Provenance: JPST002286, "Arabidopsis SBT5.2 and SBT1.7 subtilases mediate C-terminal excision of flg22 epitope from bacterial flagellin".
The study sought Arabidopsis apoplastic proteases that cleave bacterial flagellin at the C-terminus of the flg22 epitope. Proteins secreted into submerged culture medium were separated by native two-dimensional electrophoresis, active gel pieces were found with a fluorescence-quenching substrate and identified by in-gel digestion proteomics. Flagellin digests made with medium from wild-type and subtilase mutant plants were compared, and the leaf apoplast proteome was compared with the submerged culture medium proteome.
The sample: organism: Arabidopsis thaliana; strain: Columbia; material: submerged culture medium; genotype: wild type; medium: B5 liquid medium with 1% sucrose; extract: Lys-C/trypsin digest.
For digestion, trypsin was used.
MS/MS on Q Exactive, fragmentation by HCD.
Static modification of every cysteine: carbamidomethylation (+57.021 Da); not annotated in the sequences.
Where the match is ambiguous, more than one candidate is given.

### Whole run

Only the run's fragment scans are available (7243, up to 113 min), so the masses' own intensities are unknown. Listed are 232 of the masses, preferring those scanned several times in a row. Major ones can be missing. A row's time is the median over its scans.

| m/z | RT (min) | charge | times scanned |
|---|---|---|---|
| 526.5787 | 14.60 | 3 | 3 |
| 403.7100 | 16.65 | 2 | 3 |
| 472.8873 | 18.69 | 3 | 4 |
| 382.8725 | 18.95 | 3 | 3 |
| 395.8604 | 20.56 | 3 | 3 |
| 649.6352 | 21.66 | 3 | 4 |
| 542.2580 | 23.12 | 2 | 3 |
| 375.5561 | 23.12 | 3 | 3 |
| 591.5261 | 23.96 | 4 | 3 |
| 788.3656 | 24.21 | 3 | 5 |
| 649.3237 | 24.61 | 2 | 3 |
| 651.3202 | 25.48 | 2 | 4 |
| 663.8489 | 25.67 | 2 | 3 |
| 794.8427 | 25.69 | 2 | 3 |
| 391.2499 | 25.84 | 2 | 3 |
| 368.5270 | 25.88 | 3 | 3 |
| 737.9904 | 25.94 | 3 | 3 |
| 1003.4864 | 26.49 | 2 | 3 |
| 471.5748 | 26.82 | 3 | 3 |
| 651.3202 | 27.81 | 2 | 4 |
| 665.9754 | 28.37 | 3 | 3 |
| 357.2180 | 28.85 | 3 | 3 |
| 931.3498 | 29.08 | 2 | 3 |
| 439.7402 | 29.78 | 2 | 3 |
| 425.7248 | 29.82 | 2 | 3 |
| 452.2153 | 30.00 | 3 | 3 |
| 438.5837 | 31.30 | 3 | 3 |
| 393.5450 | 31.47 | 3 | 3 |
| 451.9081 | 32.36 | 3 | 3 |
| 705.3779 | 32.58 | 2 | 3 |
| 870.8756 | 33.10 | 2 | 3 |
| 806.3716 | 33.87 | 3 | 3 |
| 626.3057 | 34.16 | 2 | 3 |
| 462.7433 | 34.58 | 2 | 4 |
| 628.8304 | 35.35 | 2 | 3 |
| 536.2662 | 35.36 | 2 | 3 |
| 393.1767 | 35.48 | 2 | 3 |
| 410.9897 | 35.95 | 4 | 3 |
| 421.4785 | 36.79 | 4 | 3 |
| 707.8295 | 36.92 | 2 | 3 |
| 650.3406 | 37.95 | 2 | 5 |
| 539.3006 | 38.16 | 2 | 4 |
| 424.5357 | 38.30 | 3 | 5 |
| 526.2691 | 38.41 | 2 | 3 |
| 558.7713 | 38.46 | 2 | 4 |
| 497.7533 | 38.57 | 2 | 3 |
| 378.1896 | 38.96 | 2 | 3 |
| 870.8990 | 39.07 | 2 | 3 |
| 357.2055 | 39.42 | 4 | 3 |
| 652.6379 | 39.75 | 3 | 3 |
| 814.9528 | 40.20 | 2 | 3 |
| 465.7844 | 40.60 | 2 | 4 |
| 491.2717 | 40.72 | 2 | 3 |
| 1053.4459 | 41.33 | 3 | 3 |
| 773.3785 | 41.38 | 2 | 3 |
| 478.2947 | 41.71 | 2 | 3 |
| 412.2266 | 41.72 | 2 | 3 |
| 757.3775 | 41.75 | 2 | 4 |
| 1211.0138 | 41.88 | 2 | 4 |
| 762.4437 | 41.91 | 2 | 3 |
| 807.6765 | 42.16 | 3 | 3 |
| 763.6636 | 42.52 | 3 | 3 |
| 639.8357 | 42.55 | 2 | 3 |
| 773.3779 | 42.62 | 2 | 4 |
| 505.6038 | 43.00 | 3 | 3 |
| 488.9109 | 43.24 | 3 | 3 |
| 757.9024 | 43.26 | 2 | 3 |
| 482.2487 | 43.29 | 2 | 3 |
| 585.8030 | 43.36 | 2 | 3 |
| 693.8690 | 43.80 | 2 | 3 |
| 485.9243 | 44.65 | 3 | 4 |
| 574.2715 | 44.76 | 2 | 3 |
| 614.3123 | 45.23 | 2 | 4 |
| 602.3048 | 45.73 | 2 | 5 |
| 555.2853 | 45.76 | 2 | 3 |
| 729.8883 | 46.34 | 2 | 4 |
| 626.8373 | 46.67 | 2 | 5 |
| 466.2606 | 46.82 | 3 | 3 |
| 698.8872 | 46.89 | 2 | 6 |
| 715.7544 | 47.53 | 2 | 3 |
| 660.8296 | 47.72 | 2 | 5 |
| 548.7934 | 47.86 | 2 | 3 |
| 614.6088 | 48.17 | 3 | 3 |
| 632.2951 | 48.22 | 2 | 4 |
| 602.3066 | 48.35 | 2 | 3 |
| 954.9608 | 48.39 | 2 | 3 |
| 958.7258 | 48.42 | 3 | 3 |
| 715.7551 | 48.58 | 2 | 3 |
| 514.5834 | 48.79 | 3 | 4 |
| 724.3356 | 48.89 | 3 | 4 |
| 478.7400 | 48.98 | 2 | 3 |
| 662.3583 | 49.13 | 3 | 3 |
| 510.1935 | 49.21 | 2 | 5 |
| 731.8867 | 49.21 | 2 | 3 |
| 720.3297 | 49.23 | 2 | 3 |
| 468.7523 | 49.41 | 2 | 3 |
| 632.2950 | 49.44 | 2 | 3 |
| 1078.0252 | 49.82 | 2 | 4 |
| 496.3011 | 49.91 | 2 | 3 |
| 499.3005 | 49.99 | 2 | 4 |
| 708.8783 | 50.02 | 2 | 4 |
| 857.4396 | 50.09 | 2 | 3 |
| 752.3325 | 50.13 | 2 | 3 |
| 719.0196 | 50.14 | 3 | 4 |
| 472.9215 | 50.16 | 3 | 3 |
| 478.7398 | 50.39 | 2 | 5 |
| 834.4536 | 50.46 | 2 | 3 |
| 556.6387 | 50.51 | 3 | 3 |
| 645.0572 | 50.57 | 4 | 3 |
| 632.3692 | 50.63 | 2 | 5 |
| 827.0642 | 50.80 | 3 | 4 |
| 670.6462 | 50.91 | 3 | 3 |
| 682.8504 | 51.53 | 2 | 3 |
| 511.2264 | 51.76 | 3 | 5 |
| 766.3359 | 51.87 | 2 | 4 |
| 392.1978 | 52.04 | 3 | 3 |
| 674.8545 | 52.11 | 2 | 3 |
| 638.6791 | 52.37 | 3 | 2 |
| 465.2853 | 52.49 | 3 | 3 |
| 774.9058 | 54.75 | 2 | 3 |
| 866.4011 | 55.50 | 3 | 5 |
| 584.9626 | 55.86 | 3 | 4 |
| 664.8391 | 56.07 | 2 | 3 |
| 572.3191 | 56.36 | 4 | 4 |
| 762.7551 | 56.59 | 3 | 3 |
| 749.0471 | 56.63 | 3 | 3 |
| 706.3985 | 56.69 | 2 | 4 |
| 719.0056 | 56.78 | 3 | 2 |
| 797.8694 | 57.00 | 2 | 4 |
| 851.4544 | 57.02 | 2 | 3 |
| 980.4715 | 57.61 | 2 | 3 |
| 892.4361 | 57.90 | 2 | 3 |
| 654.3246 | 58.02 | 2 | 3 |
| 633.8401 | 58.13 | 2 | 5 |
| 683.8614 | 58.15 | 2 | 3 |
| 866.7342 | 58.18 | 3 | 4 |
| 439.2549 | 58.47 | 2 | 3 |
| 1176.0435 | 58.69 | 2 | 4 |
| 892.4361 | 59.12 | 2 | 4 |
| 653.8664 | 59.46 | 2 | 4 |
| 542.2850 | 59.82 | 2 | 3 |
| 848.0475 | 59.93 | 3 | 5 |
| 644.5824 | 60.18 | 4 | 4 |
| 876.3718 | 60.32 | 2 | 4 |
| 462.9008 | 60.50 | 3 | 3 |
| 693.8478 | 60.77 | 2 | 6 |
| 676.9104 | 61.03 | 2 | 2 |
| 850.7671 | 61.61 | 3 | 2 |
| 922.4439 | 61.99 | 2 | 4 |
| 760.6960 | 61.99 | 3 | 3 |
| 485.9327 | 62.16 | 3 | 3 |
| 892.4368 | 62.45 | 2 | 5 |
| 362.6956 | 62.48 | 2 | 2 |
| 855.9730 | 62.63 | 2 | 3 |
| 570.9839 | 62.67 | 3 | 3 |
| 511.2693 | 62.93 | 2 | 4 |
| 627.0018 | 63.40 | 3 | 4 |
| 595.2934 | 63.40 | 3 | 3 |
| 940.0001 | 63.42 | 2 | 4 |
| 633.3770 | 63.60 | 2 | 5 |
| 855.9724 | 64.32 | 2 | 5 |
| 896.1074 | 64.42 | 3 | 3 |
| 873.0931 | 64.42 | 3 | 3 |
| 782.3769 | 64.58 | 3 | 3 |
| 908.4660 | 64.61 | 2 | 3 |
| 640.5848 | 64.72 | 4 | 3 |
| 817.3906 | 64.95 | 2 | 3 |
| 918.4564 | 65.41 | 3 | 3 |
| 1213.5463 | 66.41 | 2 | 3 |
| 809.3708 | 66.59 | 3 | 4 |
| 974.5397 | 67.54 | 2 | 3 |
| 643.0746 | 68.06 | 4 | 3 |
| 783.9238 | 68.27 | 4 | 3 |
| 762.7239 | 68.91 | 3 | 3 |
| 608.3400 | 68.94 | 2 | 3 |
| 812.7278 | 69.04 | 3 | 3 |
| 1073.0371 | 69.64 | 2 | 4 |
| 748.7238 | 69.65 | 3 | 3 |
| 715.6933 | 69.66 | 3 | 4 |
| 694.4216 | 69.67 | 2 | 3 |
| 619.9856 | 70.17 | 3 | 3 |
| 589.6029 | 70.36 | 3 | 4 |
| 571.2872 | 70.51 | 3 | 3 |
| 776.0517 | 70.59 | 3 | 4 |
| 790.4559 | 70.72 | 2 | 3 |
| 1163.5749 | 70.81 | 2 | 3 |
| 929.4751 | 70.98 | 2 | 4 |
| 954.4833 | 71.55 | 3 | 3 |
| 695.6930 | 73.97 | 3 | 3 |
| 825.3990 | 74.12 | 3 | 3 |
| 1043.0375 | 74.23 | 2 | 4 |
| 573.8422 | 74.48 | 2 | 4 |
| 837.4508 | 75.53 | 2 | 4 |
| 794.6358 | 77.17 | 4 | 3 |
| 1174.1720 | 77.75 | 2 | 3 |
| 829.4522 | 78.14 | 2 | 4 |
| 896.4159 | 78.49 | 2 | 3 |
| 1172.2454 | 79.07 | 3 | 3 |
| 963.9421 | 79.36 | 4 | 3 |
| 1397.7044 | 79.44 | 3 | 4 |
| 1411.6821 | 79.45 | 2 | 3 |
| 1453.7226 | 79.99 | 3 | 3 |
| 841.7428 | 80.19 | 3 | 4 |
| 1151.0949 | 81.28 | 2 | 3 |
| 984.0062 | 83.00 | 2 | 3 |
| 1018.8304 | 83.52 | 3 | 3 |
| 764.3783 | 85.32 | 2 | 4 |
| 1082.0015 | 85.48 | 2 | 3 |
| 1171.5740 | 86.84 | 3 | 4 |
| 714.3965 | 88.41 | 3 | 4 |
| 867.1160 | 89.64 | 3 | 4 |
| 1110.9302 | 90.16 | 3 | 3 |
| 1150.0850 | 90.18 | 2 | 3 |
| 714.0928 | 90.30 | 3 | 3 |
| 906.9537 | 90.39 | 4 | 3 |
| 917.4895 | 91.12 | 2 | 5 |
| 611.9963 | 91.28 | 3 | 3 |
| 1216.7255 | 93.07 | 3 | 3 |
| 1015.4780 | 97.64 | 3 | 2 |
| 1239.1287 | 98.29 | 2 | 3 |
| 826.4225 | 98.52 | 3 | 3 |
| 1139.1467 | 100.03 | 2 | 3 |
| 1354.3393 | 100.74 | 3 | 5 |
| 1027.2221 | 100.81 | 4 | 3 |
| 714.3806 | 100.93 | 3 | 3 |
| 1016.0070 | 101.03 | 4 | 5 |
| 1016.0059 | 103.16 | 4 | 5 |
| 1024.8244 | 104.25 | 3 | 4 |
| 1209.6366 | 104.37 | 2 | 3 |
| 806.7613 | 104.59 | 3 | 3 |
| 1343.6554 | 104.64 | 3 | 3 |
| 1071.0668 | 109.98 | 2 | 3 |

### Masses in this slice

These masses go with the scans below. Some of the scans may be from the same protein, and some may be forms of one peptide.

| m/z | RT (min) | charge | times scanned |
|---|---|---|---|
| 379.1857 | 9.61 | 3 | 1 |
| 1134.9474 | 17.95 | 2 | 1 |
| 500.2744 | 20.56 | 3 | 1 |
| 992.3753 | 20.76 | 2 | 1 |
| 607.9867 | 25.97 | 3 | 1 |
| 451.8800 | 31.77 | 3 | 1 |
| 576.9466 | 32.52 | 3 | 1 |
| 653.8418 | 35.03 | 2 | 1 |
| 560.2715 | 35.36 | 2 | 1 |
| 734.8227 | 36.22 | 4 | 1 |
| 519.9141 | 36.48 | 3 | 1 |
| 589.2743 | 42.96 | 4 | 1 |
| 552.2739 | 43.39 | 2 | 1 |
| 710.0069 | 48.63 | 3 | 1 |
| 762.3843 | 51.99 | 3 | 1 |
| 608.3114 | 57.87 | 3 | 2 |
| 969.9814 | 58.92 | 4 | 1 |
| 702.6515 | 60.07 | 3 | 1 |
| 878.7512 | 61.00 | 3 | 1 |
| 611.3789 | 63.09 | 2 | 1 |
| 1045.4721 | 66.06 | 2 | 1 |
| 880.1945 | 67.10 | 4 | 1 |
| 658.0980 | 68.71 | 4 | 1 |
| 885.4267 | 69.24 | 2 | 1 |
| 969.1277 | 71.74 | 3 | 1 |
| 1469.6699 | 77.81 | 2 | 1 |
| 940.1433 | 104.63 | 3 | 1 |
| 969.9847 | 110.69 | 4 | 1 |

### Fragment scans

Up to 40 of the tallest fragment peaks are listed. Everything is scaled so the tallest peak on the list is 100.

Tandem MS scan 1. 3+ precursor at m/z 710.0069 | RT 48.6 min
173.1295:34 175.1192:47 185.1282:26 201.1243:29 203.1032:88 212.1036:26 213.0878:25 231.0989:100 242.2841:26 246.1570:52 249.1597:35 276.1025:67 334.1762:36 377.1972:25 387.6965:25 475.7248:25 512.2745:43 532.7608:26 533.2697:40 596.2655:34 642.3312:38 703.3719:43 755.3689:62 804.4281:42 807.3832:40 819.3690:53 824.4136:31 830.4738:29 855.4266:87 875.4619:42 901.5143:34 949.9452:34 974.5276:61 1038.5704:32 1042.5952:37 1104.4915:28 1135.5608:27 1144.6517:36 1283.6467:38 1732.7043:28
Peptide call: TETSPDDVGGMHAAEGILTAR
Conf.: probable, 90%
Source protein: Pyruvate, phosphate dikinase 1, chloroplastic (PPDK, O23404, Arabidopsis thaliana)
Peak labels:
  175.1192 y(1)
  203.1032 a(2)
  213.0878 b(2)-18
  231.0989 b(2)
  246.1570 y(2)
  642.3312 y(13)^2+
  830.4738 y(8)
  855.4266 y(17)^2+
  901.5143 y(9)
  1038.5704 y(10)
  1283.6467 y(13)

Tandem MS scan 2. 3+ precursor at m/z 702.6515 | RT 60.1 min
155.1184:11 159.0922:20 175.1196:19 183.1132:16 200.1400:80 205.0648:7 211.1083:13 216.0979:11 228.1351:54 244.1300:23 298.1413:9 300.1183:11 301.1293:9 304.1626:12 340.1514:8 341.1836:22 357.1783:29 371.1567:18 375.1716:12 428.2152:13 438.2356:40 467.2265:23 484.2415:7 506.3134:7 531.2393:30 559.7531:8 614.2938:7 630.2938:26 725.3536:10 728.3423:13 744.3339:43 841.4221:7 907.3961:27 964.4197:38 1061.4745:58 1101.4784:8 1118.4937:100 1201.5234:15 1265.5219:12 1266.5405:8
Peptide call: NLEAWGGLM(ox)GPGYNYYER
Conf.: confident, 99%
Source protein: PLAT domain-containing protein 2 (PLAT2, Q9SIE7, Arabidopsis thaliana)
Peak labels:
  159.0922 Imm-W
  175.1196 y(1)
  200.1400 a(2)
  205.0648 int M(ox)G
  211.1083 b(2)-17
  228.1351 b(2)
  301.1293 int WGG
  304.1626 y(2)
  340.1514 b(3)-17
  357.1783 b(3)
  375.1716 int GGLM(ox)
  428.2152 b(4)
  467.2265 y(3)
  531.2393 y(8)^2+
  559.7531 y(9)^2+
  614.2938 b(5)
  630.2938 y(4)
  728.3423 b(7)
  744.3339 y(5)
  841.4221 b(8)
  907.3961 y(6)
  964.4197 y(7)
  1061.4745 y(8)
  1118.4937 y(9)
  1201.5234 y(10)-64
  1265.5219 y(10)

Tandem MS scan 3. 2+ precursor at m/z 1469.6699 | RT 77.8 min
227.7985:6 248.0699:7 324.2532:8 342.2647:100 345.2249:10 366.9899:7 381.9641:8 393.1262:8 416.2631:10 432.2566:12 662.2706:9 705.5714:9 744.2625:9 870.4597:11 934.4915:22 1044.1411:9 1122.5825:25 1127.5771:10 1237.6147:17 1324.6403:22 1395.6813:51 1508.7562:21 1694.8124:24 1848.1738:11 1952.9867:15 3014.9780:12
Peptide call: CSYQSFDVEQWLASDTSPYELSAVR
Conf.: probable, 90%
Source protein: PLAT domain-containing protein 2 (PLAT2, Q9SIE7, Arabidopsis thaliana)
Peak labels:
  248.0699 b(2)
  345.2249 y(3)
  393.1262 b(3)-18
  432.2566 y(4)
  934.4915 y(8)
  1122.5825 y(10)
  1237.6147 y(11)
  1324.6403 y(12)
  1395.6813 y(13)
  1508.7562 y(14)
  1694.8124 y(15)

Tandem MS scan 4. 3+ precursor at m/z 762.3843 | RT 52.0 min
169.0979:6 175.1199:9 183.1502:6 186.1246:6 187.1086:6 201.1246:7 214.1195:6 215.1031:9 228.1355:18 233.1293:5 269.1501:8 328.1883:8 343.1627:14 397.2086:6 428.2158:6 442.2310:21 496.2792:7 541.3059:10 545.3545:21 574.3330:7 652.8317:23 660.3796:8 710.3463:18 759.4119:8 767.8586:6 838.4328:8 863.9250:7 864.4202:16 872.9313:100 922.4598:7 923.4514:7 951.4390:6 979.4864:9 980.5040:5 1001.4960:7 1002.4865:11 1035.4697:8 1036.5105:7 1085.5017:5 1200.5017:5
Peptide call: VDLNVPLDDNSNITDDTRIR
Conf.: confident, 99%
Source protein: Phosphoglycerate kinase 3, cytosolic (PGK3, Q9SAJ4, Arabidopsis thaliana)
Peak labels:
  175.1199 y(1)
  186.1246 int NV-28
  187.1086 a(2)
  214.1195 int NV
  215.1031 b(2)
  228.1355 int LN
  328.1883 b(3)
  343.1627 int DLN
  442.2310 b(4)
  541.3059 b(5)
  545.3545 y(4)
  652.8317 y(11)^2+
  660.3796 y(5)
  710.3463 y(12)^2+
  767.8586 y(13)^2+
  863.9250 y(15)-18^2+
  864.4202 y(15)-17^2+
  872.9313 y(15)^2+
  922.4598 y(16)^2+
  979.4864 y(17)^2+

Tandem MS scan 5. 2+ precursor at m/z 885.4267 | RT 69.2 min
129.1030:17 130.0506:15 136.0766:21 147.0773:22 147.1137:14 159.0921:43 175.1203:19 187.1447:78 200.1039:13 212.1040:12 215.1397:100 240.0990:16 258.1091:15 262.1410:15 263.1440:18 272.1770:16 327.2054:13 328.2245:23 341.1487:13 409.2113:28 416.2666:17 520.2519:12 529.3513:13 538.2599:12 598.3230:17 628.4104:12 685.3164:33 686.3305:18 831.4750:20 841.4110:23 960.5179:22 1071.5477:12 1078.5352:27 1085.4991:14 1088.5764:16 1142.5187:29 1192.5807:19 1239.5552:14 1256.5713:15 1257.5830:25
Peptide call: TIIWNGPM(ox)GVFEFDK
Conf.: probable, 90%
Source protein: Phosphoglycerate kinase 3, cytosolic (PGK3, Q9SAJ4, Arabidopsis thaliana)
Peak labels:
  129.1030 y(1)-18
  147.1137 y(1)
  159.0921 Imm-W
  187.1447 a(2)
  215.1397 b(2)
  262.1410 y(2)
  328.2245 b(3)
  409.2113 y(3)
  538.2599 y(4)
  685.3164 y(5)
  841.4110 y(7)
  1085.4991 y(9)
  1142.5187 y(10)
  1239.5552 y(11)-17
  1256.5713 y(11)

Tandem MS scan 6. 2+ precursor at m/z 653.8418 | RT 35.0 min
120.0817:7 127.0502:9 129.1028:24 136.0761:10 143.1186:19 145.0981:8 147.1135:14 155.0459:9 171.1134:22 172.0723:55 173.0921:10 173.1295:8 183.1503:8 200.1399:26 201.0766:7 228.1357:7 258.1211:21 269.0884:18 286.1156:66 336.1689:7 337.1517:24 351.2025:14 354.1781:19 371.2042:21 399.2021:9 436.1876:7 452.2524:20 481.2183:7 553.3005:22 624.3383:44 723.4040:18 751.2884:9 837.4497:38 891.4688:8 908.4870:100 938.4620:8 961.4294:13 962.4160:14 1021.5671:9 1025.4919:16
Peptide call: GNNIANVATTGFK
Conf.: confident, 99%
Source protein: Flagellar hook protein FlgE (flgE-1, Q885A0, Pseudomonas syringae)
Peak labels:
  120.0817 Imm-F
  129.1028 y(1)-18
  143.1186 int VA-28
  145.0981 int AT-28
  147.1135 y(1)
  155.0459 b(2)-17
  171.1134 int VA
  172.0723 b(2)
  173.0921 int AT
  200.1399 int NI-28
  228.1357 int NI
  258.1211 a(3)
  269.0884 b(3)-17
  286.1156 b(3)
  351.2025 y(3)
  371.2042 a(4)
  399.2021 b(4)
  452.2524 y(4)
  553.3005 y(5)
  624.3383 y(6)
  723.4040 y(7)
  837.4497 y(8)
  891.4688 y(9)-17
  908.4870 y(9)
  1021.5671 y(10)

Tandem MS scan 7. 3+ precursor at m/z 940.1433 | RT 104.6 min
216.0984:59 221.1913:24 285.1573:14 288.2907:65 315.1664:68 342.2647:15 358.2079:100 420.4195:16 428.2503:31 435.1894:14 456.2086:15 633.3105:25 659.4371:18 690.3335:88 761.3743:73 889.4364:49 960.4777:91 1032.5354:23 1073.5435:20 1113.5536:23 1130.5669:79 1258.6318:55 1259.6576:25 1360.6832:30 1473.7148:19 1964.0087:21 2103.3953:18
Peptide call: SQVIGQTSLTNFANVQGLAQAGGTNWR
Conf.: probable, 90%
Source protein: Flagellar hook protein FlgE (flgE-1, Q885A0, Pseudomonas syringae)
Peak labels:
  216.0984 b(2)
  285.1573 int ANV
  315.1664 b(3)
  428.2503 b(4)
  633.3105 y(5)
  690.3335 y(6)
  761.3743 y(7)
  889.4364 y(8)
  960.4777 y(9)
  1073.5435 y(10)
  1113.5536 y(11)-17
  1130.5669 y(11)
  1258.6318 y(12)

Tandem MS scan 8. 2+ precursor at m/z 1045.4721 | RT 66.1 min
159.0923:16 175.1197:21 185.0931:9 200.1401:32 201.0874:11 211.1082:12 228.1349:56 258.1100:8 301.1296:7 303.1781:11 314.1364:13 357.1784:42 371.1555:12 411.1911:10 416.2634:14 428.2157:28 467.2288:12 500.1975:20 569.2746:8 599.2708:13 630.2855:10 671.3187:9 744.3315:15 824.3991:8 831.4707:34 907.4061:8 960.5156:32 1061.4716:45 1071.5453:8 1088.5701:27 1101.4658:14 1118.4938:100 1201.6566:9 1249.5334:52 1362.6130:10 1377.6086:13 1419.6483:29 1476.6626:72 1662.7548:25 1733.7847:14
Relative to scan 2, the neutral mass is about 16.00 Da lighter. Shared peaks include scan 2's b(4), y(1), y(3), y(4), y(5), y(6), y(8) and y(9). Moved by the same mass: that scan's y(10) to 1249.5334.
Peptide call: NLEAWGGLMGPGYNYYER
Conf.: confident, 99%
Source protein: PLAT domain-containing protein 2 (PLAT2, Q9SIE7, Arabidopsis thaliana)
Peak labels:
  159.0923 Imm-W
  175.1197 y(1)
  200.1401 a(2)
  201.0874 int EA
  211.1082 b(2)-17
  228.1349 b(2)
  301.1296 int WGG
  357.1784 b(3)
  411.1911 b(4)-17
  428.2157 b(4)
  467.2288 y(3)
  630.2855 y(4)
  671.3187 b(6)
  744.3315 y(5)
  824.3991 b(8)-17
  907.4061 y(6)
  1061.4716 y(8)
  1101.4658 y(9)-17
  1118.4938 y(9)
  1249.5334 y(10)
  1362.6130 y(11)
  1419.6483 y(12)
  1476.6626 y(13)
  1662.7548 y(14)
  1733.7847 y(15)

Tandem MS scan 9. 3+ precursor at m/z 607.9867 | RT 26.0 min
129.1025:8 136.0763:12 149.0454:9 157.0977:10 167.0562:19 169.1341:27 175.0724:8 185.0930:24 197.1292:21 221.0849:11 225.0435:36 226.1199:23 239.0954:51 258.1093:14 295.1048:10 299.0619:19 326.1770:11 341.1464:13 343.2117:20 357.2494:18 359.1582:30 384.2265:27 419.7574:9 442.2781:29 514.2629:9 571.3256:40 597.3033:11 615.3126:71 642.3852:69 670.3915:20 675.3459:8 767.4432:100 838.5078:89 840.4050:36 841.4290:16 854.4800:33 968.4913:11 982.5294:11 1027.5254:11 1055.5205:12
Peptide call: IRDETPQQSPVEVPAR
Conf.: confident, 99%
Source protein: LPS-assembly lipoprotein LptE (lptE, Q87VX2, Pseudomonas syringae)
Peak labels:
  157.0977 int SP-28
  169.1341 int PV-28
  185.0930 int SP
  197.1292 int PV
  226.1199 int PQ
  326.1770 y(3)-17
  343.2117 y(3)
  384.2265 y(7)^2+
  442.2781 y(4)
  514.2629 b(4)
  571.3256 y(5)
  597.3033 b(5)-18
  615.3126 b(5)
  670.3915 y(6)
  767.4432 y(7)
  854.4800 y(8)
  968.4913 b(8)
  982.5294 y(9)
  1027.5254 a(9)
  1055.5205 b(9)

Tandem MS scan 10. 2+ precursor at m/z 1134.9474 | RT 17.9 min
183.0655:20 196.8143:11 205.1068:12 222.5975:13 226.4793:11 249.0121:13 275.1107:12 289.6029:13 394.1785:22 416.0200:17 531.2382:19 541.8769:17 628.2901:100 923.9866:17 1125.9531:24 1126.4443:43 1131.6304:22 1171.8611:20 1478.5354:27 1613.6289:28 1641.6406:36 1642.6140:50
Peptide call: ERDCEAQCYEHYPHSCK
Conf.: probable, 90%
Source protein: Defensin-like protein 205 (At3g05730, Q9M9M3, Arabidopsis thaliana)
Peak labels:
  394.1785 y(3)
  531.2382 y(4)
  628.2901 y(5)
  1125.9531 p-18^2+
  1126.4443 p-17^2+
  1478.5354 b(11)

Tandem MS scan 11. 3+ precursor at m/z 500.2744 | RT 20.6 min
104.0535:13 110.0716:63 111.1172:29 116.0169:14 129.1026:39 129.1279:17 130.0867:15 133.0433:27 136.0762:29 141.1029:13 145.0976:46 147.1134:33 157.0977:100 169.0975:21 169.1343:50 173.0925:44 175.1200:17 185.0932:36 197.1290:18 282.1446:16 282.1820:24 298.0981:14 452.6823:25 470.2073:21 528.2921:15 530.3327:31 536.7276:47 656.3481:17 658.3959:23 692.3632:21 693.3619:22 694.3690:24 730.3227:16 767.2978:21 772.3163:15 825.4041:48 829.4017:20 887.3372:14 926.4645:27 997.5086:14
Peptide call: ARQTAQNAQEILR
Conf.: probable, 90%
Source protein: Transmembrane protein (PSPTO_2334, Q883M2, Pseudomonas syringae)
Peak labels:
  175.1200 y(1)
  528.2921 b(5)
  530.3327 y(4)
  656.3481 b(6)
  658.3959 y(5)

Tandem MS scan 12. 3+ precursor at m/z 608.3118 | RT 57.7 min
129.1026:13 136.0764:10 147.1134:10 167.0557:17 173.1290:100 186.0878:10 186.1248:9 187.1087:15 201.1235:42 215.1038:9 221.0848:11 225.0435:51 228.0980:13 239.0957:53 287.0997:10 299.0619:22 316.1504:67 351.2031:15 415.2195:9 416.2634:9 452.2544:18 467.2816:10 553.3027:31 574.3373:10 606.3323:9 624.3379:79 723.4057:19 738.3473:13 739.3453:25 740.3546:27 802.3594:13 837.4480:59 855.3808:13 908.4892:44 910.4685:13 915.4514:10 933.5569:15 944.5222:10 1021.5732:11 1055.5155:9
Peptide call: SLDVTGNN(deam)IANVATTGFK
Conf.: possible, 50%
Close rivals: SLDVTGN(deam)NIANVATTGFK (possible, 40%)
Source protein: Flagellar hook protein FlgE (flgE-1, Q885A0, Pseudomonas syringae)
Peak labels, assuming the first:
  129.1026 y(1)-18
  147.1134 y(1)
  173.1290 a(2)
  186.0878 int AN
  187.1087 int DV-28
  201.1235 b(2)
  215.1038 int DV
  287.0997 int GNN(deam)
  316.1504 b(3)
  351.2031 y(3)
  415.2195 b(4)
  452.2544 y(4)
  553.3027 y(5)
  606.3323 y(6)-18
  624.3379 y(6)
  723.4057 y(7)
  802.3594 b(8)
  837.4480 y(8)
  908.4892 y(9)
  915.4514 b(9)
  1021.5732 y(10)

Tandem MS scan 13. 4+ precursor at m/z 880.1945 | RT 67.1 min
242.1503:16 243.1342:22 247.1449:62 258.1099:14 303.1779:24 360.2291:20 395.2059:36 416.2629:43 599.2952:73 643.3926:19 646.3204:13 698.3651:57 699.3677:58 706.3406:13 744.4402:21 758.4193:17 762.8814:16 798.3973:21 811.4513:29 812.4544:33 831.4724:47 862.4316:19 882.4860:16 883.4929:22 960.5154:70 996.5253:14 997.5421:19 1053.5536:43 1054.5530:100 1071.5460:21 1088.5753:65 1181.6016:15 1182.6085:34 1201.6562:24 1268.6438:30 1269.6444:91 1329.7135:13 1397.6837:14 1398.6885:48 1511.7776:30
Peptide call: unassigned
Several fragments fit a peptide of similar m/z: FVLESQGNAIVGFYGR, charge 2, m/z 878.95; its peaks: b(2) 247.1449, b(3) 360.2291, y(3) 395.2059, y(5) 599.2952, y(6) 698.3651, y(7) 811.4513, y(8) 882.4860, y(9) 996.5253, y(10) 1053.5536, y(11) 1181.6016, y(12) 1268.6438, y(13) 1397.6837

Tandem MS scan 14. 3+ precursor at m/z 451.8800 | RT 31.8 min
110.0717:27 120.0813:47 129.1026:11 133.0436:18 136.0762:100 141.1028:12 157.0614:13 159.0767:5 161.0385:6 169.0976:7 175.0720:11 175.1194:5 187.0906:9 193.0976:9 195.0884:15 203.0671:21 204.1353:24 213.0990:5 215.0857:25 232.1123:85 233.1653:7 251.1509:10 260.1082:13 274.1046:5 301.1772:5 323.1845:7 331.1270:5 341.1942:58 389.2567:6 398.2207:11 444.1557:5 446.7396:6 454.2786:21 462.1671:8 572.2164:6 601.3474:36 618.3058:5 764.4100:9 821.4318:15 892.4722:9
Peptide call: CVSDAGYFIHGK
Conf.: confident, 99%
Source protein: Pectin acetylesterase 11 (PAE11, Q9FH82, Arabidopsis thaliana) (or a close relative)
Peak labels:
  110.0717 Imm-H
  120.0813 Imm-F
  129.1026 y(1)-18
  133.0436 a(1)
  136.0762 Imm-Y
  175.0720 int SD-28
  195.0884 int HG
  203.0671 int SD
  204.1353 y(2)
  232.1123 a(2)
  251.1509 int IH
  260.1082 b(2)
  274.1046 int SDA
  301.1772 y(5)^2+
  323.1845 y(3)-18
  331.1270 int SDAG
  341.1942 y(3)
  398.2207 int FIH
  444.1557 b(4)-18
  446.7396 y(8)^2+
  454.2786 y(4)
  462.1671 b(4)
  572.2164 b(6)-18
  601.3474 y(5)
  764.4100 y(6)
  821.4318 y(7)
  892.4722 y(8)

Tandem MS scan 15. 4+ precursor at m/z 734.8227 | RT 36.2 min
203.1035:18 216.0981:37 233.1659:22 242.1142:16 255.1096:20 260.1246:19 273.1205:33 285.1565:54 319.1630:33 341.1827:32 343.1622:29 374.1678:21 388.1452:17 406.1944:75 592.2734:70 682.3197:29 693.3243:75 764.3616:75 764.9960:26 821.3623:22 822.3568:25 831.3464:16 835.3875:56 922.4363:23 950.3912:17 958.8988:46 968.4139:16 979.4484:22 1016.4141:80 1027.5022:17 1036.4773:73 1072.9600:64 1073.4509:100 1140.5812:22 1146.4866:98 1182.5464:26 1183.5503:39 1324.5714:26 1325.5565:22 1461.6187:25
Peptide call: SATTNGLFLDSCHAHCQGGSAATWSGDK
Conf.: confident, 99%
Source protein: Pectin acetylesterase 11 (PAE11, Q9FH82, Arabidopsis thaliana)
Peak labels:
  203.1035 int TT
  216.0981 int TN
  242.1142 b(3)-18
  255.1096 int TNG-18
  260.1246 b(3)
  273.1205 int TNG
  285.1565 int NGL
  319.1630 y(3)
  343.1622 b(4)-18
  374.1678 y(7)-17^2+
  406.1944 y(4)
  592.2734 y(5)
  693.3243 y(6)
  764.3616 y(7)
  821.3623 y(23)^3+
  835.3875 y(8)
  922.4363 y(9)
  950.3912 y(18)-17^2+
  958.8988 y(18)^2+
  979.4484 y(10)
  1016.4141 y(19)^2+
  1036.4773 y(11)
  1072.9600 y(20)^2+
  1146.4866 y(21)^2+
  1324.5714 y(13)
  1461.6187 y(14)

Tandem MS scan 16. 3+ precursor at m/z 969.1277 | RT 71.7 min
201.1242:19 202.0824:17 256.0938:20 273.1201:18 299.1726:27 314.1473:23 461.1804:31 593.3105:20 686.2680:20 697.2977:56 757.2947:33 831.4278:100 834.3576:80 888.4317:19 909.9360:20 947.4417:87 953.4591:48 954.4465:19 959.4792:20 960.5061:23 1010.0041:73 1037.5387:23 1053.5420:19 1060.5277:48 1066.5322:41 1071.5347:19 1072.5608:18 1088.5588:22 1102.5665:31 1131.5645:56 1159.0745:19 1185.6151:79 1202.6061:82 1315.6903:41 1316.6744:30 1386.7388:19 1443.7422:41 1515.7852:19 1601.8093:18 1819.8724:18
Peptide call: GMSNAQNAILSGCSAGALAAILHCDQFK
Conf.: confident, 99%
Source protein: Pectin acetylesterase 11 (PAE11, Q9FH82, Arabidopsis thaliana)
Peak labels:
  201.1242 int LS
  202.0824 int SN
  273.1201 int SNA
  299.1726 int NAI
  314.1473 int NAQ
  461.1804 b(5)
  697.2977 y(5)
  757.2947 b(8)-17
  834.3576 y(6)
  909.9360 y(17)^2+
  947.4417 y(7)
  953.4591 y(18)^2+
  1010.0041 y(19)^2+
  1060.5277 y(8)
  1066.5322 y(20)^2+
  1131.5645 y(9)
  1159.0745 y(22)^2+
  1202.6061 y(10)
  1315.6903 y(11)
  1386.7388 y(12)
  1443.7422 y(13)
  1601.8093 y(15)

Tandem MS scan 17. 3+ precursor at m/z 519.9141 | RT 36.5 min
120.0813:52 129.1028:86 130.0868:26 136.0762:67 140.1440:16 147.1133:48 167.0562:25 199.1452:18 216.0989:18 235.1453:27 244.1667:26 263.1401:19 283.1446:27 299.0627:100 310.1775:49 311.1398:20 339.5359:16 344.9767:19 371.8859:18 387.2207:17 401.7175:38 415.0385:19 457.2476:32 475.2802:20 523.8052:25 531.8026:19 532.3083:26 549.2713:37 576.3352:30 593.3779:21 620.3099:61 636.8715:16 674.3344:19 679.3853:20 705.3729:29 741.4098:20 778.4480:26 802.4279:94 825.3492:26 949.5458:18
Peptide call: KFSGEM(ox)EIYFYK
Conf.: confident, 99%
Source protein: Kunitz trypsin inhibitor 7 (KTI7, Q9M8Y9, Arabidopsis thaliana)
Peak labels:
  120.0813 Imm-F
  129.1028 y(1)-18
  130.0868 y(1)-17
  136.0762 Imm-Y
  147.1133 y(1)
  310.1775 y(2)
  457.2476 y(3)
  549.2713 b(5)
  620.3099 y(4)
  825.3492 b(7)

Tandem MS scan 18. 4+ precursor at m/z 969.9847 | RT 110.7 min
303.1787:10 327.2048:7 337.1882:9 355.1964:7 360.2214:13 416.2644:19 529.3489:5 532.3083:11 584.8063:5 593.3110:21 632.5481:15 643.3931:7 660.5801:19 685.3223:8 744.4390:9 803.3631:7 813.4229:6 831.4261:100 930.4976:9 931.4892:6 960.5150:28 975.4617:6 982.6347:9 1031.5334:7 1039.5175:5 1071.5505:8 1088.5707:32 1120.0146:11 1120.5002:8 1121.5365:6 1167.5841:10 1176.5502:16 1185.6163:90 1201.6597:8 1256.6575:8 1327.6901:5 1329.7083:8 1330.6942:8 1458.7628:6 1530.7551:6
Peptide call: SISDPTTTAADKNDLTFDSSGNLVVAAPGTVPSDSANIK
Conf.: probable, 90%
Source protein: Flagellar hook protein FlgE (flgE-1, Q885A0, Pseudomonas syringae)
Peak labels:
  327.2048 int NLV
  355.1964 int PGTV
  532.3083 y(5)
  584.8063 y(12)-17^2+
  593.3110 y(12)^2+
  803.3631 b(8)
  813.4229 y(8)-18
  831.4261 y(8)
  930.4976 y(9)
  1031.5334 y(10)
  1071.5505 y(11)-17
  1088.5707 y(11)
  1120.0146 b(22)^2+
  1167.5841 y(12)-18
  1176.5502 b(23)^2+
  1185.6163 y(12)
  1256.6575 y(13)
  1327.6901 y(14)
  1530.7551 b(15)

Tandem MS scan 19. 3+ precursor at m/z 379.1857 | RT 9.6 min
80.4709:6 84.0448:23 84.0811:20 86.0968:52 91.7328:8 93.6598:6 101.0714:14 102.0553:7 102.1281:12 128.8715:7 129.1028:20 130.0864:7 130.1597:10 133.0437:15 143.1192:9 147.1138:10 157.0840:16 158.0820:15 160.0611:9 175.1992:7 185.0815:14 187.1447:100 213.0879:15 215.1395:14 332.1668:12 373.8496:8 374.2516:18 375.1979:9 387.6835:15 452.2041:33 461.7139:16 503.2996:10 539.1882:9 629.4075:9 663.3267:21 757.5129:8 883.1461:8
Peptide call: TIEECEARK
Conf.: confident, 99%
Source protein: BURP domain protein RD22 (RD22, Q08298, Arabidopsis thaliana)
Peak labels:
  84.0448 Imm-E-18
  84.0811 Imm-K-17
  86.0968 Imm-L/I
  102.0553 Imm-E
  129.1028 y(1)-18
  130.0864 y(1)-17
  133.0437 Imm-C(cam)
  147.1138 y(1)
  187.1447 a(2)
  215.1395 b(2)
  332.1668 y(5)^2+
  374.2516 y(3)
  387.6835 y(6)-18^2+
  452.2041 y(7)-18^2+
  503.2996 y(4)
  663.3267 y(5)

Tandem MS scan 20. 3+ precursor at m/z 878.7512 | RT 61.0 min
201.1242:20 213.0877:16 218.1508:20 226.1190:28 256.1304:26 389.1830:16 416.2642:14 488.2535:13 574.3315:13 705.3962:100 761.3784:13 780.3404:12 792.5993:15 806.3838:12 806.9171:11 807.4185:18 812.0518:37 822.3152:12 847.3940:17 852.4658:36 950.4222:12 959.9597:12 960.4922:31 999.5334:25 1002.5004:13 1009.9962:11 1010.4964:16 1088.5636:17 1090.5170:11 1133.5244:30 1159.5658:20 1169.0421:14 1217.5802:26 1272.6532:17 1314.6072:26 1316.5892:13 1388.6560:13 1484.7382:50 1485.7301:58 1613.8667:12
Peptide call: SLPASCTSSMKPDLCFFPQYVAK
Conf.: confident, 99%
Source protein: Pectin acetylesterase 11 (PAE11, Q9FH82, Arabidopsis thaliana)
Peak labels:
  201.1242 b(2)
  213.0877 int PD
  218.1508 y(2)
  226.1190 int PQ
  256.1304 int PAS
  389.1830 int PQY
  488.2535 int PQYV
  705.3962 y(6)
  780.3404 int PDLCFF
  806.9171 y(13)^2+
  807.4185 y(13)^2+ isotope
  812.0518 y(21)^3+
  852.4658 y(7)
  999.5334 y(8)
  1009.9962 y(17)^2+
  1010.4964 y(17)^2+ isotope
  1133.5244 y(19)^2+
  1159.5658 y(9)
  1169.0421 y(20)^2+
  1217.5802 y(21)^2+
  1272.6532 y(10)
  1484.7382 y(12)
  1485.7301 y(12) isotope

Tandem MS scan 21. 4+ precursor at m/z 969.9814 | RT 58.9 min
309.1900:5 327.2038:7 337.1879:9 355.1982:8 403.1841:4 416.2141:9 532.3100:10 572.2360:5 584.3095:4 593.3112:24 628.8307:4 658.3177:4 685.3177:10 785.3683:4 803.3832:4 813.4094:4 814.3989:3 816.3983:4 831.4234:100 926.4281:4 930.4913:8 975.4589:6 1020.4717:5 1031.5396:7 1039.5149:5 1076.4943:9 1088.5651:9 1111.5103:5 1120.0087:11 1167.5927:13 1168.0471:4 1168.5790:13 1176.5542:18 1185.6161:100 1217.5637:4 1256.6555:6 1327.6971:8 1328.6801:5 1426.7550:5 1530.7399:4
The same precursor as scan 18, but 52 min earlier. Recurring here: that scan's y(8), y(9), y(10), y(11), y(12), y(12)^2+, y(13) and y(14).
Peptide call: SISDPTTTAADKNDLTFDSSGNLVVAAPGTVPSDSANIK
Conf.: probable, 90%
Source protein: Flagellar hook protein FlgE (flgE-1, Q885A0, Pseudomonas syringae)
Peak labels:
  327.2038 int NLV
  355.1982 int PGTV
  403.1841 b(4)
  416.2141 y(8)^2+
  532.3100 y(5)
  572.2360 int PSDSAN
  584.3095 y(12)-18^2+
  593.3112 y(12)^2+
  628.8307 y(13)^2+
  785.3683 b(8)-18
  803.3832 b(8)
  813.4094 y(8)-18
  814.3989 y(8)-17
  816.3983 b(16)^2+
  831.4234 y(8)
  930.4913 y(9)
  1031.5396 y(10)
  1088.5651 y(11)
  1120.0087 b(22)^2+
  1167.5927 y(12)-18
  1168.0471 b(23)-17^2+
  1168.5790 y(12)-17
  1176.5542 b(23)^2+
  1185.6161 y(12)
  1217.5637 b(24)-17^2+
  1256.6555 y(13)
  1327.6971 y(14)
  1426.7550 y(15)
  1530.7399 b(15)

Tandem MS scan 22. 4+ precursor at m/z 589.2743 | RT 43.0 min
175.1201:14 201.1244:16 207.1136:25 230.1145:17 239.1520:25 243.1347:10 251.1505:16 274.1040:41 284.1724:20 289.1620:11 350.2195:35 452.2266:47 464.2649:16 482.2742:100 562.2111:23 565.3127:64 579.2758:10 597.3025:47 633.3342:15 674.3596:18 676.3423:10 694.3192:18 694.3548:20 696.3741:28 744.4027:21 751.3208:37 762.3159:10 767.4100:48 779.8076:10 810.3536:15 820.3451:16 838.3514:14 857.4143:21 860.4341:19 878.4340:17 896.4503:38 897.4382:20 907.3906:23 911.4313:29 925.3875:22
Peptide call: VRYCDGSSFTGDIEAVDPTHK
Conf.: confident, 99%
Source protein: Pectin acetylesterase 11 (PAE11, Q9FH82, Arabidopsis thaliana)
Peak labels:
  239.1520 b(2)-17
  243.1347 int IE
  274.1040 int TGD
  284.1724 y(2)
  464.2649 y(4)-18
  482.2742 y(4)
  579.2758 b(4)
  597.3025 y(5)
  696.3741 y(6)
  751.3208 b(6)
  767.4100 y(7)
  820.3451 b(7)-18
  838.3514 b(7)
  878.4340 y(8)-18
  896.4503 y(8)
  925.3875 b(8)
Likely interfering peptide: IHVPEGYDYELYNR, charge 3, m/z 589.95; its peaks: y(1) 175.1201, b(2) 251.1505, y(2) 289.1620, b(3) 350.2195, y(3) 452.2266, y(4) 565.3127, b(6) 633.3342, y(5) 694.3548, y(6) 857.4143, b(8) 911.4313

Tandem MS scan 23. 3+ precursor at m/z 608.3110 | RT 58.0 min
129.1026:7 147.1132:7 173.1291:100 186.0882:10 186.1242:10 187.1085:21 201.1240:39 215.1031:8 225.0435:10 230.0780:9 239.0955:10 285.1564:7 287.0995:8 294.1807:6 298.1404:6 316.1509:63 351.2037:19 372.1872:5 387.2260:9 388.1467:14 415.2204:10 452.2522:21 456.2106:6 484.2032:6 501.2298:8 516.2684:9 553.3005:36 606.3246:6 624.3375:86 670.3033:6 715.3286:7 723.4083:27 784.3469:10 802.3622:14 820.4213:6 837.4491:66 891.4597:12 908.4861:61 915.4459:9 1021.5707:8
Against scan 6, this peptide measures about 516.24 Da heavier. The peaks in common include scan 6's y(3), y(4), y(5), y(6), y(7), y(8), y(9) and y(10). Shifted by that mass: that scan's b(3) to 802.3622 (b(8) here), b(4) to 915.4459 (b(9) here).
Peptide call: SLDVTGN(deam)NIANVATTGFK
Conf.: possible, 55%
Close rivals: SLDVTGNN(deam)IANVATTGFK (possible, 45%)
The fragments leave the site open.
Source protein: Flagellar hook protein FlgE (flgE-1, Q885A0, Pseudomonas syringae)
Peak labels, assuming the first:
  129.1026 y(1)-18
  147.1132 y(1)
  173.1291 a(2)
  186.0882 int AN
  187.1085 int DV-28
  201.1240 b(2)
  215.1031 int DV
  230.0780 int N(deam)N
  285.1564 int ANV
  287.0995 int GN(deam)N
  294.1807 y(2)
  298.1404 b(3)-18
  316.1509 b(3)
  351.2037 y(3)
  387.2260 a(4)
  388.1467 int TGN(deam)N
  415.2204 b(4)
  452.2522 y(4)
  516.2684 b(5)
  553.3005 y(5)
  606.3246 y(6)-18
  624.3375 y(6)
  670.3033 b(7)-18
  723.4083 y(7)
  784.3469 b(8)-18
  802.3622 b(8)
  820.4213 y(8)-17
  837.4491 y(8)
  891.4597 y(9)-17
  908.4861 y(9)
  915.4459 b(9)
  1021.5707 y(10)

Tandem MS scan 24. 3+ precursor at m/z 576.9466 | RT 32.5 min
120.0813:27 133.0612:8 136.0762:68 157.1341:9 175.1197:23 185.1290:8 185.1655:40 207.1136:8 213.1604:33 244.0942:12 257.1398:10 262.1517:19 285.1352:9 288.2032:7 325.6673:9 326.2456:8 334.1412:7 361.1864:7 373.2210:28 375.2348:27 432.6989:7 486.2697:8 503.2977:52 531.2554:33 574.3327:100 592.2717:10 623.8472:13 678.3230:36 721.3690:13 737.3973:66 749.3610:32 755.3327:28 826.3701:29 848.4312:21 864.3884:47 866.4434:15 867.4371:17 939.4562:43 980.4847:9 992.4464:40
Peptide call: SSRAEFADQYAQSIR
Conf.: confident, 99%
Source protein: Flagellar hook protein FlgE (flgE-1, Q885A0, Pseudomonas syringae)
Peak labels:
  120.0813 Imm-F
  136.0762 Imm-Y
  175.1197 y(1)
  244.0942 int DQ
  288.2032 y(2)
  334.1412 int FAD
  375.2348 y(3)
  432.6989 b(8)^2+
  486.2697 y(4)-17
  503.2977 y(4)
  531.2554 b(5)
  574.3327 y(5)
  678.3230 b(6)
  721.3690 a(7)
  737.3973 y(6)
  749.3610 b(7)
  848.4312 y(7)-17
  864.3884 b(8)
  980.4847 y(8)
  992.4464 b(9)
Likely interfering peptide: LVLAYNTDSR, charge 2, m/z 576.31; its peaks: b(2) 213.1604, y(2) 262.1517, b(3) 326.2456, y(5) 592.2717, y(6) 755.3327, y(7) 826.3701, y(8) 939.4562

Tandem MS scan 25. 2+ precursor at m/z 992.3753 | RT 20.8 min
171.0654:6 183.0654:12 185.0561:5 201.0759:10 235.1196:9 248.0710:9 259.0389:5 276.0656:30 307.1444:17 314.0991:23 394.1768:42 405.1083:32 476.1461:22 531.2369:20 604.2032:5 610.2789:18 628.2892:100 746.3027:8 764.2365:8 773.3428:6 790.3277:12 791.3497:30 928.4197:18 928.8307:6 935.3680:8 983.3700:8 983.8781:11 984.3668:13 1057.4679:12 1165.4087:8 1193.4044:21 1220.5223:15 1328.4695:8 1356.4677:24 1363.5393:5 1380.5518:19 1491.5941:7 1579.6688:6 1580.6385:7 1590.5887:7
Relative to scan 10, this peptide measures about 285.14 Da lighter. The peaks in common include scan 10's y(3), y(4) and y(5). Moved by the same mass: that scan's b(11) to 1193.4044 (b(9) here).
Peptide call: DCEAQCYEHYPHSCK
Conf.: confident, 99%
Source protein: Defensin-like protein 205 (At3g05730, Q9M9M3, Arabidopsis thaliana)
Peak labels:
  235.1196 int PH
  248.0710 a(2)
  276.0656 b(2)
  307.1444 y(2)
  394.1768 y(3)
  405.1083 b(3)
  476.1461 b(4)
  531.2369 y(4)
  604.2032 b(5)
  610.2789 y(5)-18
  628.2892 y(5)
  746.3027 y(11)-17^2+
  764.2365 b(6)
  773.3428 y(6)-18
  790.3277 y(12)^2+
  791.3497 y(6)
  928.4197 y(7)
  983.3700 p-18^2+
  983.8781 p-18^2+ isotope
  1165.4087 a(9)
  1193.4044 b(9)
  1220.5223 y(9)
  1328.4695 a(10)
  1356.4677 b(10)
  1380.5518 y(10)
  1491.5941 y(11)-17
  1590.5887 b(12)

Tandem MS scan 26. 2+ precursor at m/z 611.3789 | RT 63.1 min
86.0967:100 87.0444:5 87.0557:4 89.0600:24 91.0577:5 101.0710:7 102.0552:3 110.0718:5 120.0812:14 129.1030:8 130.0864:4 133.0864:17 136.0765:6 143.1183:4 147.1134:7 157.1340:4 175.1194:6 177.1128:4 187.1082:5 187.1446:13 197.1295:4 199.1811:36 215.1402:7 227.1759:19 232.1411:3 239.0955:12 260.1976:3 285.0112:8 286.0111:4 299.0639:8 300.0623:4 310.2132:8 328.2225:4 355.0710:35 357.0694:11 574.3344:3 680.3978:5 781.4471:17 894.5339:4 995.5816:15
Peptide call: ILTITSFSVIK
Conf.: confident, 99%
Source protein: a variant or close relative of MATH domain-containing protein (AXX17_At5g26270, A0A178UBW1, Arabidopsis thaliana)
Peak labels:
  86.0967 Imm-L/I
  120.0812 Imm-F
  129.1030 y(1)-18
  130.0864 y(1)-17
  147.1134 y(1)
  187.1082 int SV
  187.1446 int LT-28
  197.1295 int LT-18
  199.1811 a(2)
  215.1402 int LT
  227.1759 b(2)
  260.1976 y(2)
  310.2132 b(3)-18
  328.2225 b(3)
  680.3978 y(6)
  781.4471 y(7)
  894.5339 y(8)
  995.5816 y(9)

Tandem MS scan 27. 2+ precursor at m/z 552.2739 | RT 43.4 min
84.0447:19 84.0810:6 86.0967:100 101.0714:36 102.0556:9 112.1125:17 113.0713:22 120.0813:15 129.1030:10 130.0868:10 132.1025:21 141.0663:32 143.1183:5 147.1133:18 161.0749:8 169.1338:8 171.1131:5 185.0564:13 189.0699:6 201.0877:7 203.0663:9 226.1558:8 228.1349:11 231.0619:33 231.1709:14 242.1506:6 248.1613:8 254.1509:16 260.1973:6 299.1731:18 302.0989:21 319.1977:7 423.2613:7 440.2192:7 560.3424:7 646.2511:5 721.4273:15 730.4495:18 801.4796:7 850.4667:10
Peptide call: GMQAEEVQVI
Conf.: probable, 90%
Source protein: Cold shock protein CapB (capB, P0A105, Pseudomonas syringae)
Peak labels:
  84.0447 Imm-E-18
  86.0967 Imm-L/I
  101.0714 Imm-Q
  102.0556 Imm-E
  132.1025 y(1)
  161.0749 a(2)
  189.0699 b(2)
  231.1709 y(2)
  646.2511 b(6)

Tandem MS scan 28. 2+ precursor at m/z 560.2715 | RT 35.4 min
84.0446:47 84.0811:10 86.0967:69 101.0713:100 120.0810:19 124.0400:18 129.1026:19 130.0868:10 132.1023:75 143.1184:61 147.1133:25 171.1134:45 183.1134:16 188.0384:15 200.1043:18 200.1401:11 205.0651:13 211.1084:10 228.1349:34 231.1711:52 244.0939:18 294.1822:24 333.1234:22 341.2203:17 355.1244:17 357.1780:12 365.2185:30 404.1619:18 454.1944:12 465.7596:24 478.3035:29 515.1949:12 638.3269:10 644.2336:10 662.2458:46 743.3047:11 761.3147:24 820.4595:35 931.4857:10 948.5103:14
Relative to scan 27, this peptide measures about 16.00 Da heavier. The peaks in common include that scan's y(1) and y(2). Shifted by that mass: that scan's b(2) to 205.0651, b(6) to 662.2458.
Peptide call: GM(ox)QAEEVQVI
Conf.: confident, 99%
Source protein: Cold shock protein CapB (capB, P0A105, Pseudomonas syringae)
Peak labels:
  84.0446 Imm-E-18
  86.0967 Imm-L/I
  101.0713 Imm-Q
  132.1023 y(1)
  205.0651 b(2)
  231.1711 y(2)
  333.1234 b(3)
  341.2203 y(3)-18
  357.1780 int EVQ
  404.1619 b(4)
  515.1949 b(5)-18
  644.2336 b(6)-18
  662.2458 b(6)
  743.3047 b(7)-18
  761.3147 b(7)

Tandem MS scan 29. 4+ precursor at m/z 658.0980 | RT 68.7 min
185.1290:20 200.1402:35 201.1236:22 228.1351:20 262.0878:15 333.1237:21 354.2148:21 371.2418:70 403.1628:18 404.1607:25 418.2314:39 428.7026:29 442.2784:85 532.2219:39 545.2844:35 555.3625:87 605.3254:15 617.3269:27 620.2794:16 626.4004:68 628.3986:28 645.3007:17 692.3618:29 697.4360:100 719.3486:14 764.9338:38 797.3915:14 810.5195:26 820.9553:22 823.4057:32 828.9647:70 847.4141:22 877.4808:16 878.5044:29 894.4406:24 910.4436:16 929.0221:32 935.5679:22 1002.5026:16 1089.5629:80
Peptide call: CTAAQLQTVQGYRDQVLAALAPVR
Conf.: probable, 90%
Source protein: Pectin acetylesterase 11 (PAE11, Q9FH82, Arabidopsis thaliana)
Peak labels:
  185.1290 int LA
  200.1402 int VQ-28
  201.1236 int TV
  228.1351 int VQ
  262.0878 b(2)
  333.1237 b(3)
  354.2148 y(3)-17
  371.2418 y(3)
  404.1607 b(4)
  442.2784 y(4)
  532.2219 b(5)
  555.3625 y(5)
  626.4004 y(6)
  645.3007 b(6)
  697.4360 y(7)
  764.9338 y(14)^2+
  810.5195 y(8)
  828.9647 y(15)^2+
  878.5044 y(16)^2+
  910.4436 b(16)^2+
  929.0221 y(17)^2+
  1002.5026 b(18)^2+

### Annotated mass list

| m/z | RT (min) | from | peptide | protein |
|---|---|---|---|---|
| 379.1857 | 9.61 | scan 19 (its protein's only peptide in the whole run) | TIEECEARK | RD22 (rests on one peptide) |
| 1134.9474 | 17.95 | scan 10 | ERDCEAQCYEHYPHSCK | At3g05730 |
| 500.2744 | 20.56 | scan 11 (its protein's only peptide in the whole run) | ARQTAQNAQEILR | Transmembrane protein (Q883M2) (rests on one peptide) |
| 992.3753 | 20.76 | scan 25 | DCEAQCYEHYPHSCK | At3g05730 |
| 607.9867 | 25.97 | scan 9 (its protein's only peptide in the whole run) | IRDETPQQSPVEVPAR | lptE (rests on one peptide) |
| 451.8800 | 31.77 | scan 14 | CVSDAGYFIHGK | PAE11 (or a close relative) |
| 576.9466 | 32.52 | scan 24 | SSRAEFADQYAQSIR | flgE-1 |
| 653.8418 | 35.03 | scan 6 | GNNIANVATTGFK | flgE-1 |
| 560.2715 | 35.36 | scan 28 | GM(ox)QAEEVQVI | capB |
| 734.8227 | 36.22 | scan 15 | SATTNGLFLDSCHAHCQGGSAATWSGDK | PAE11 |
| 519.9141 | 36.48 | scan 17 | KFSGEM(ox)EIYFYK | KTI7 |
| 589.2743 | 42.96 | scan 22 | VRYCDGSSFTGDIEAVDPTHK | PAE11 |
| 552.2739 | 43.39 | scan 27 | GMQAEEVQVI | capB |
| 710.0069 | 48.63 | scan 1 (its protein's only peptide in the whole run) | TETSPDDVGGMHAAEGILTAR | PPDK (rests on one peptide) |
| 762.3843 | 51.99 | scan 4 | VDLNVPLDDNSNITDDTRIR | PGK3 |
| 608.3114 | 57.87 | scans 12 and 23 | SLDVTGN(deam)NIANVATTGFK (site uncertain) | flgE-1 |
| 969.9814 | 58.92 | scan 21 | SISDPTTTAADKNDLTFDSSGNLVVAAPGTVPSDSANIK | flgE-1 |
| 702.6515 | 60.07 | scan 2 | NLEAWGGLM(ox)GPGYNYYER | PLAT2 |
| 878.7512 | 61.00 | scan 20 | SLPASCTSSMKPDLCFFPQYVAK | PAE11 |
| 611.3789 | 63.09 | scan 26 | ILTITSFSVIK | a variant or close relative of MATH domain-containing protein (A0A178UBW1) |
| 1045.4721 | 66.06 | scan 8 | NLEAWGGLMGPGYNYYER | PLAT2 |
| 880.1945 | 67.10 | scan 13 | no label | - |
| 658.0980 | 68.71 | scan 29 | CTAAQLQTVQGYRDQVLAALAPVR | PAE11 |
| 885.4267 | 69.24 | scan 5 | TIIWNGPM(ox)GVFEFDK | PGK3 |
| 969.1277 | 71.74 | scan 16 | GMSNAQNAILSGCSAGALAAILHCDQFK | PAE11 |
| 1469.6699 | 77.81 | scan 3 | CSYQSFDVEQWLASDTSPYELSAVR | PLAT2 |
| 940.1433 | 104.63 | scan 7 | SQVIGQTSLTNFANVQGLAQAGGTNWR | flgE-1 |
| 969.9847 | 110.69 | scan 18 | SISDPTTTAADKNDLTFDSSGNLVVAAPGTVPSDSANIK | flgE-1 |

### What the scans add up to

- Scans 2, 3 and 8: 2 peptides of PLAT domain-containing protein 2 (PLAT2, Q9SIE7, Arabidopsis thaliana). These scans cover residues 67-84 and 133-157 of its 183 residues.
- Scans 4 and 5: 2 peptides of Phosphoglycerate kinase 3, cytosolic (PGK3, Q9SAJ4, Arabidopsis thaliana). These scans cover residues 24-43 and 317-331 of its 401 residues.
- Scans 6, 7, 12, 18, 21, 23 and 24: 5 peptides of Flagellar hook protein FlgE (flgE-1, Q885A0, Pseudomonas syringae). These scans cover residues 16-48, 224-262 and 347-373 of its 441 residues.
- Scans 10 and 25: 2 peptides of Defensin-like protein 205 (At3g05730, Q9M9M3, Arabidopsis thaliana). These scans cover residues 46-62 of its 86 residues.
- Scans 14, 15, 16, 20, 22 and 29: 6 peptides of Pectin acetylesterase 11 (PAE11, Q9FH82, Arabidopsis thaliana). These scans cover residues 118-138, 158-185, 196-207, 231-253 and 296-347 of its 391 residues. 1 of the peptides could also come from a close relative.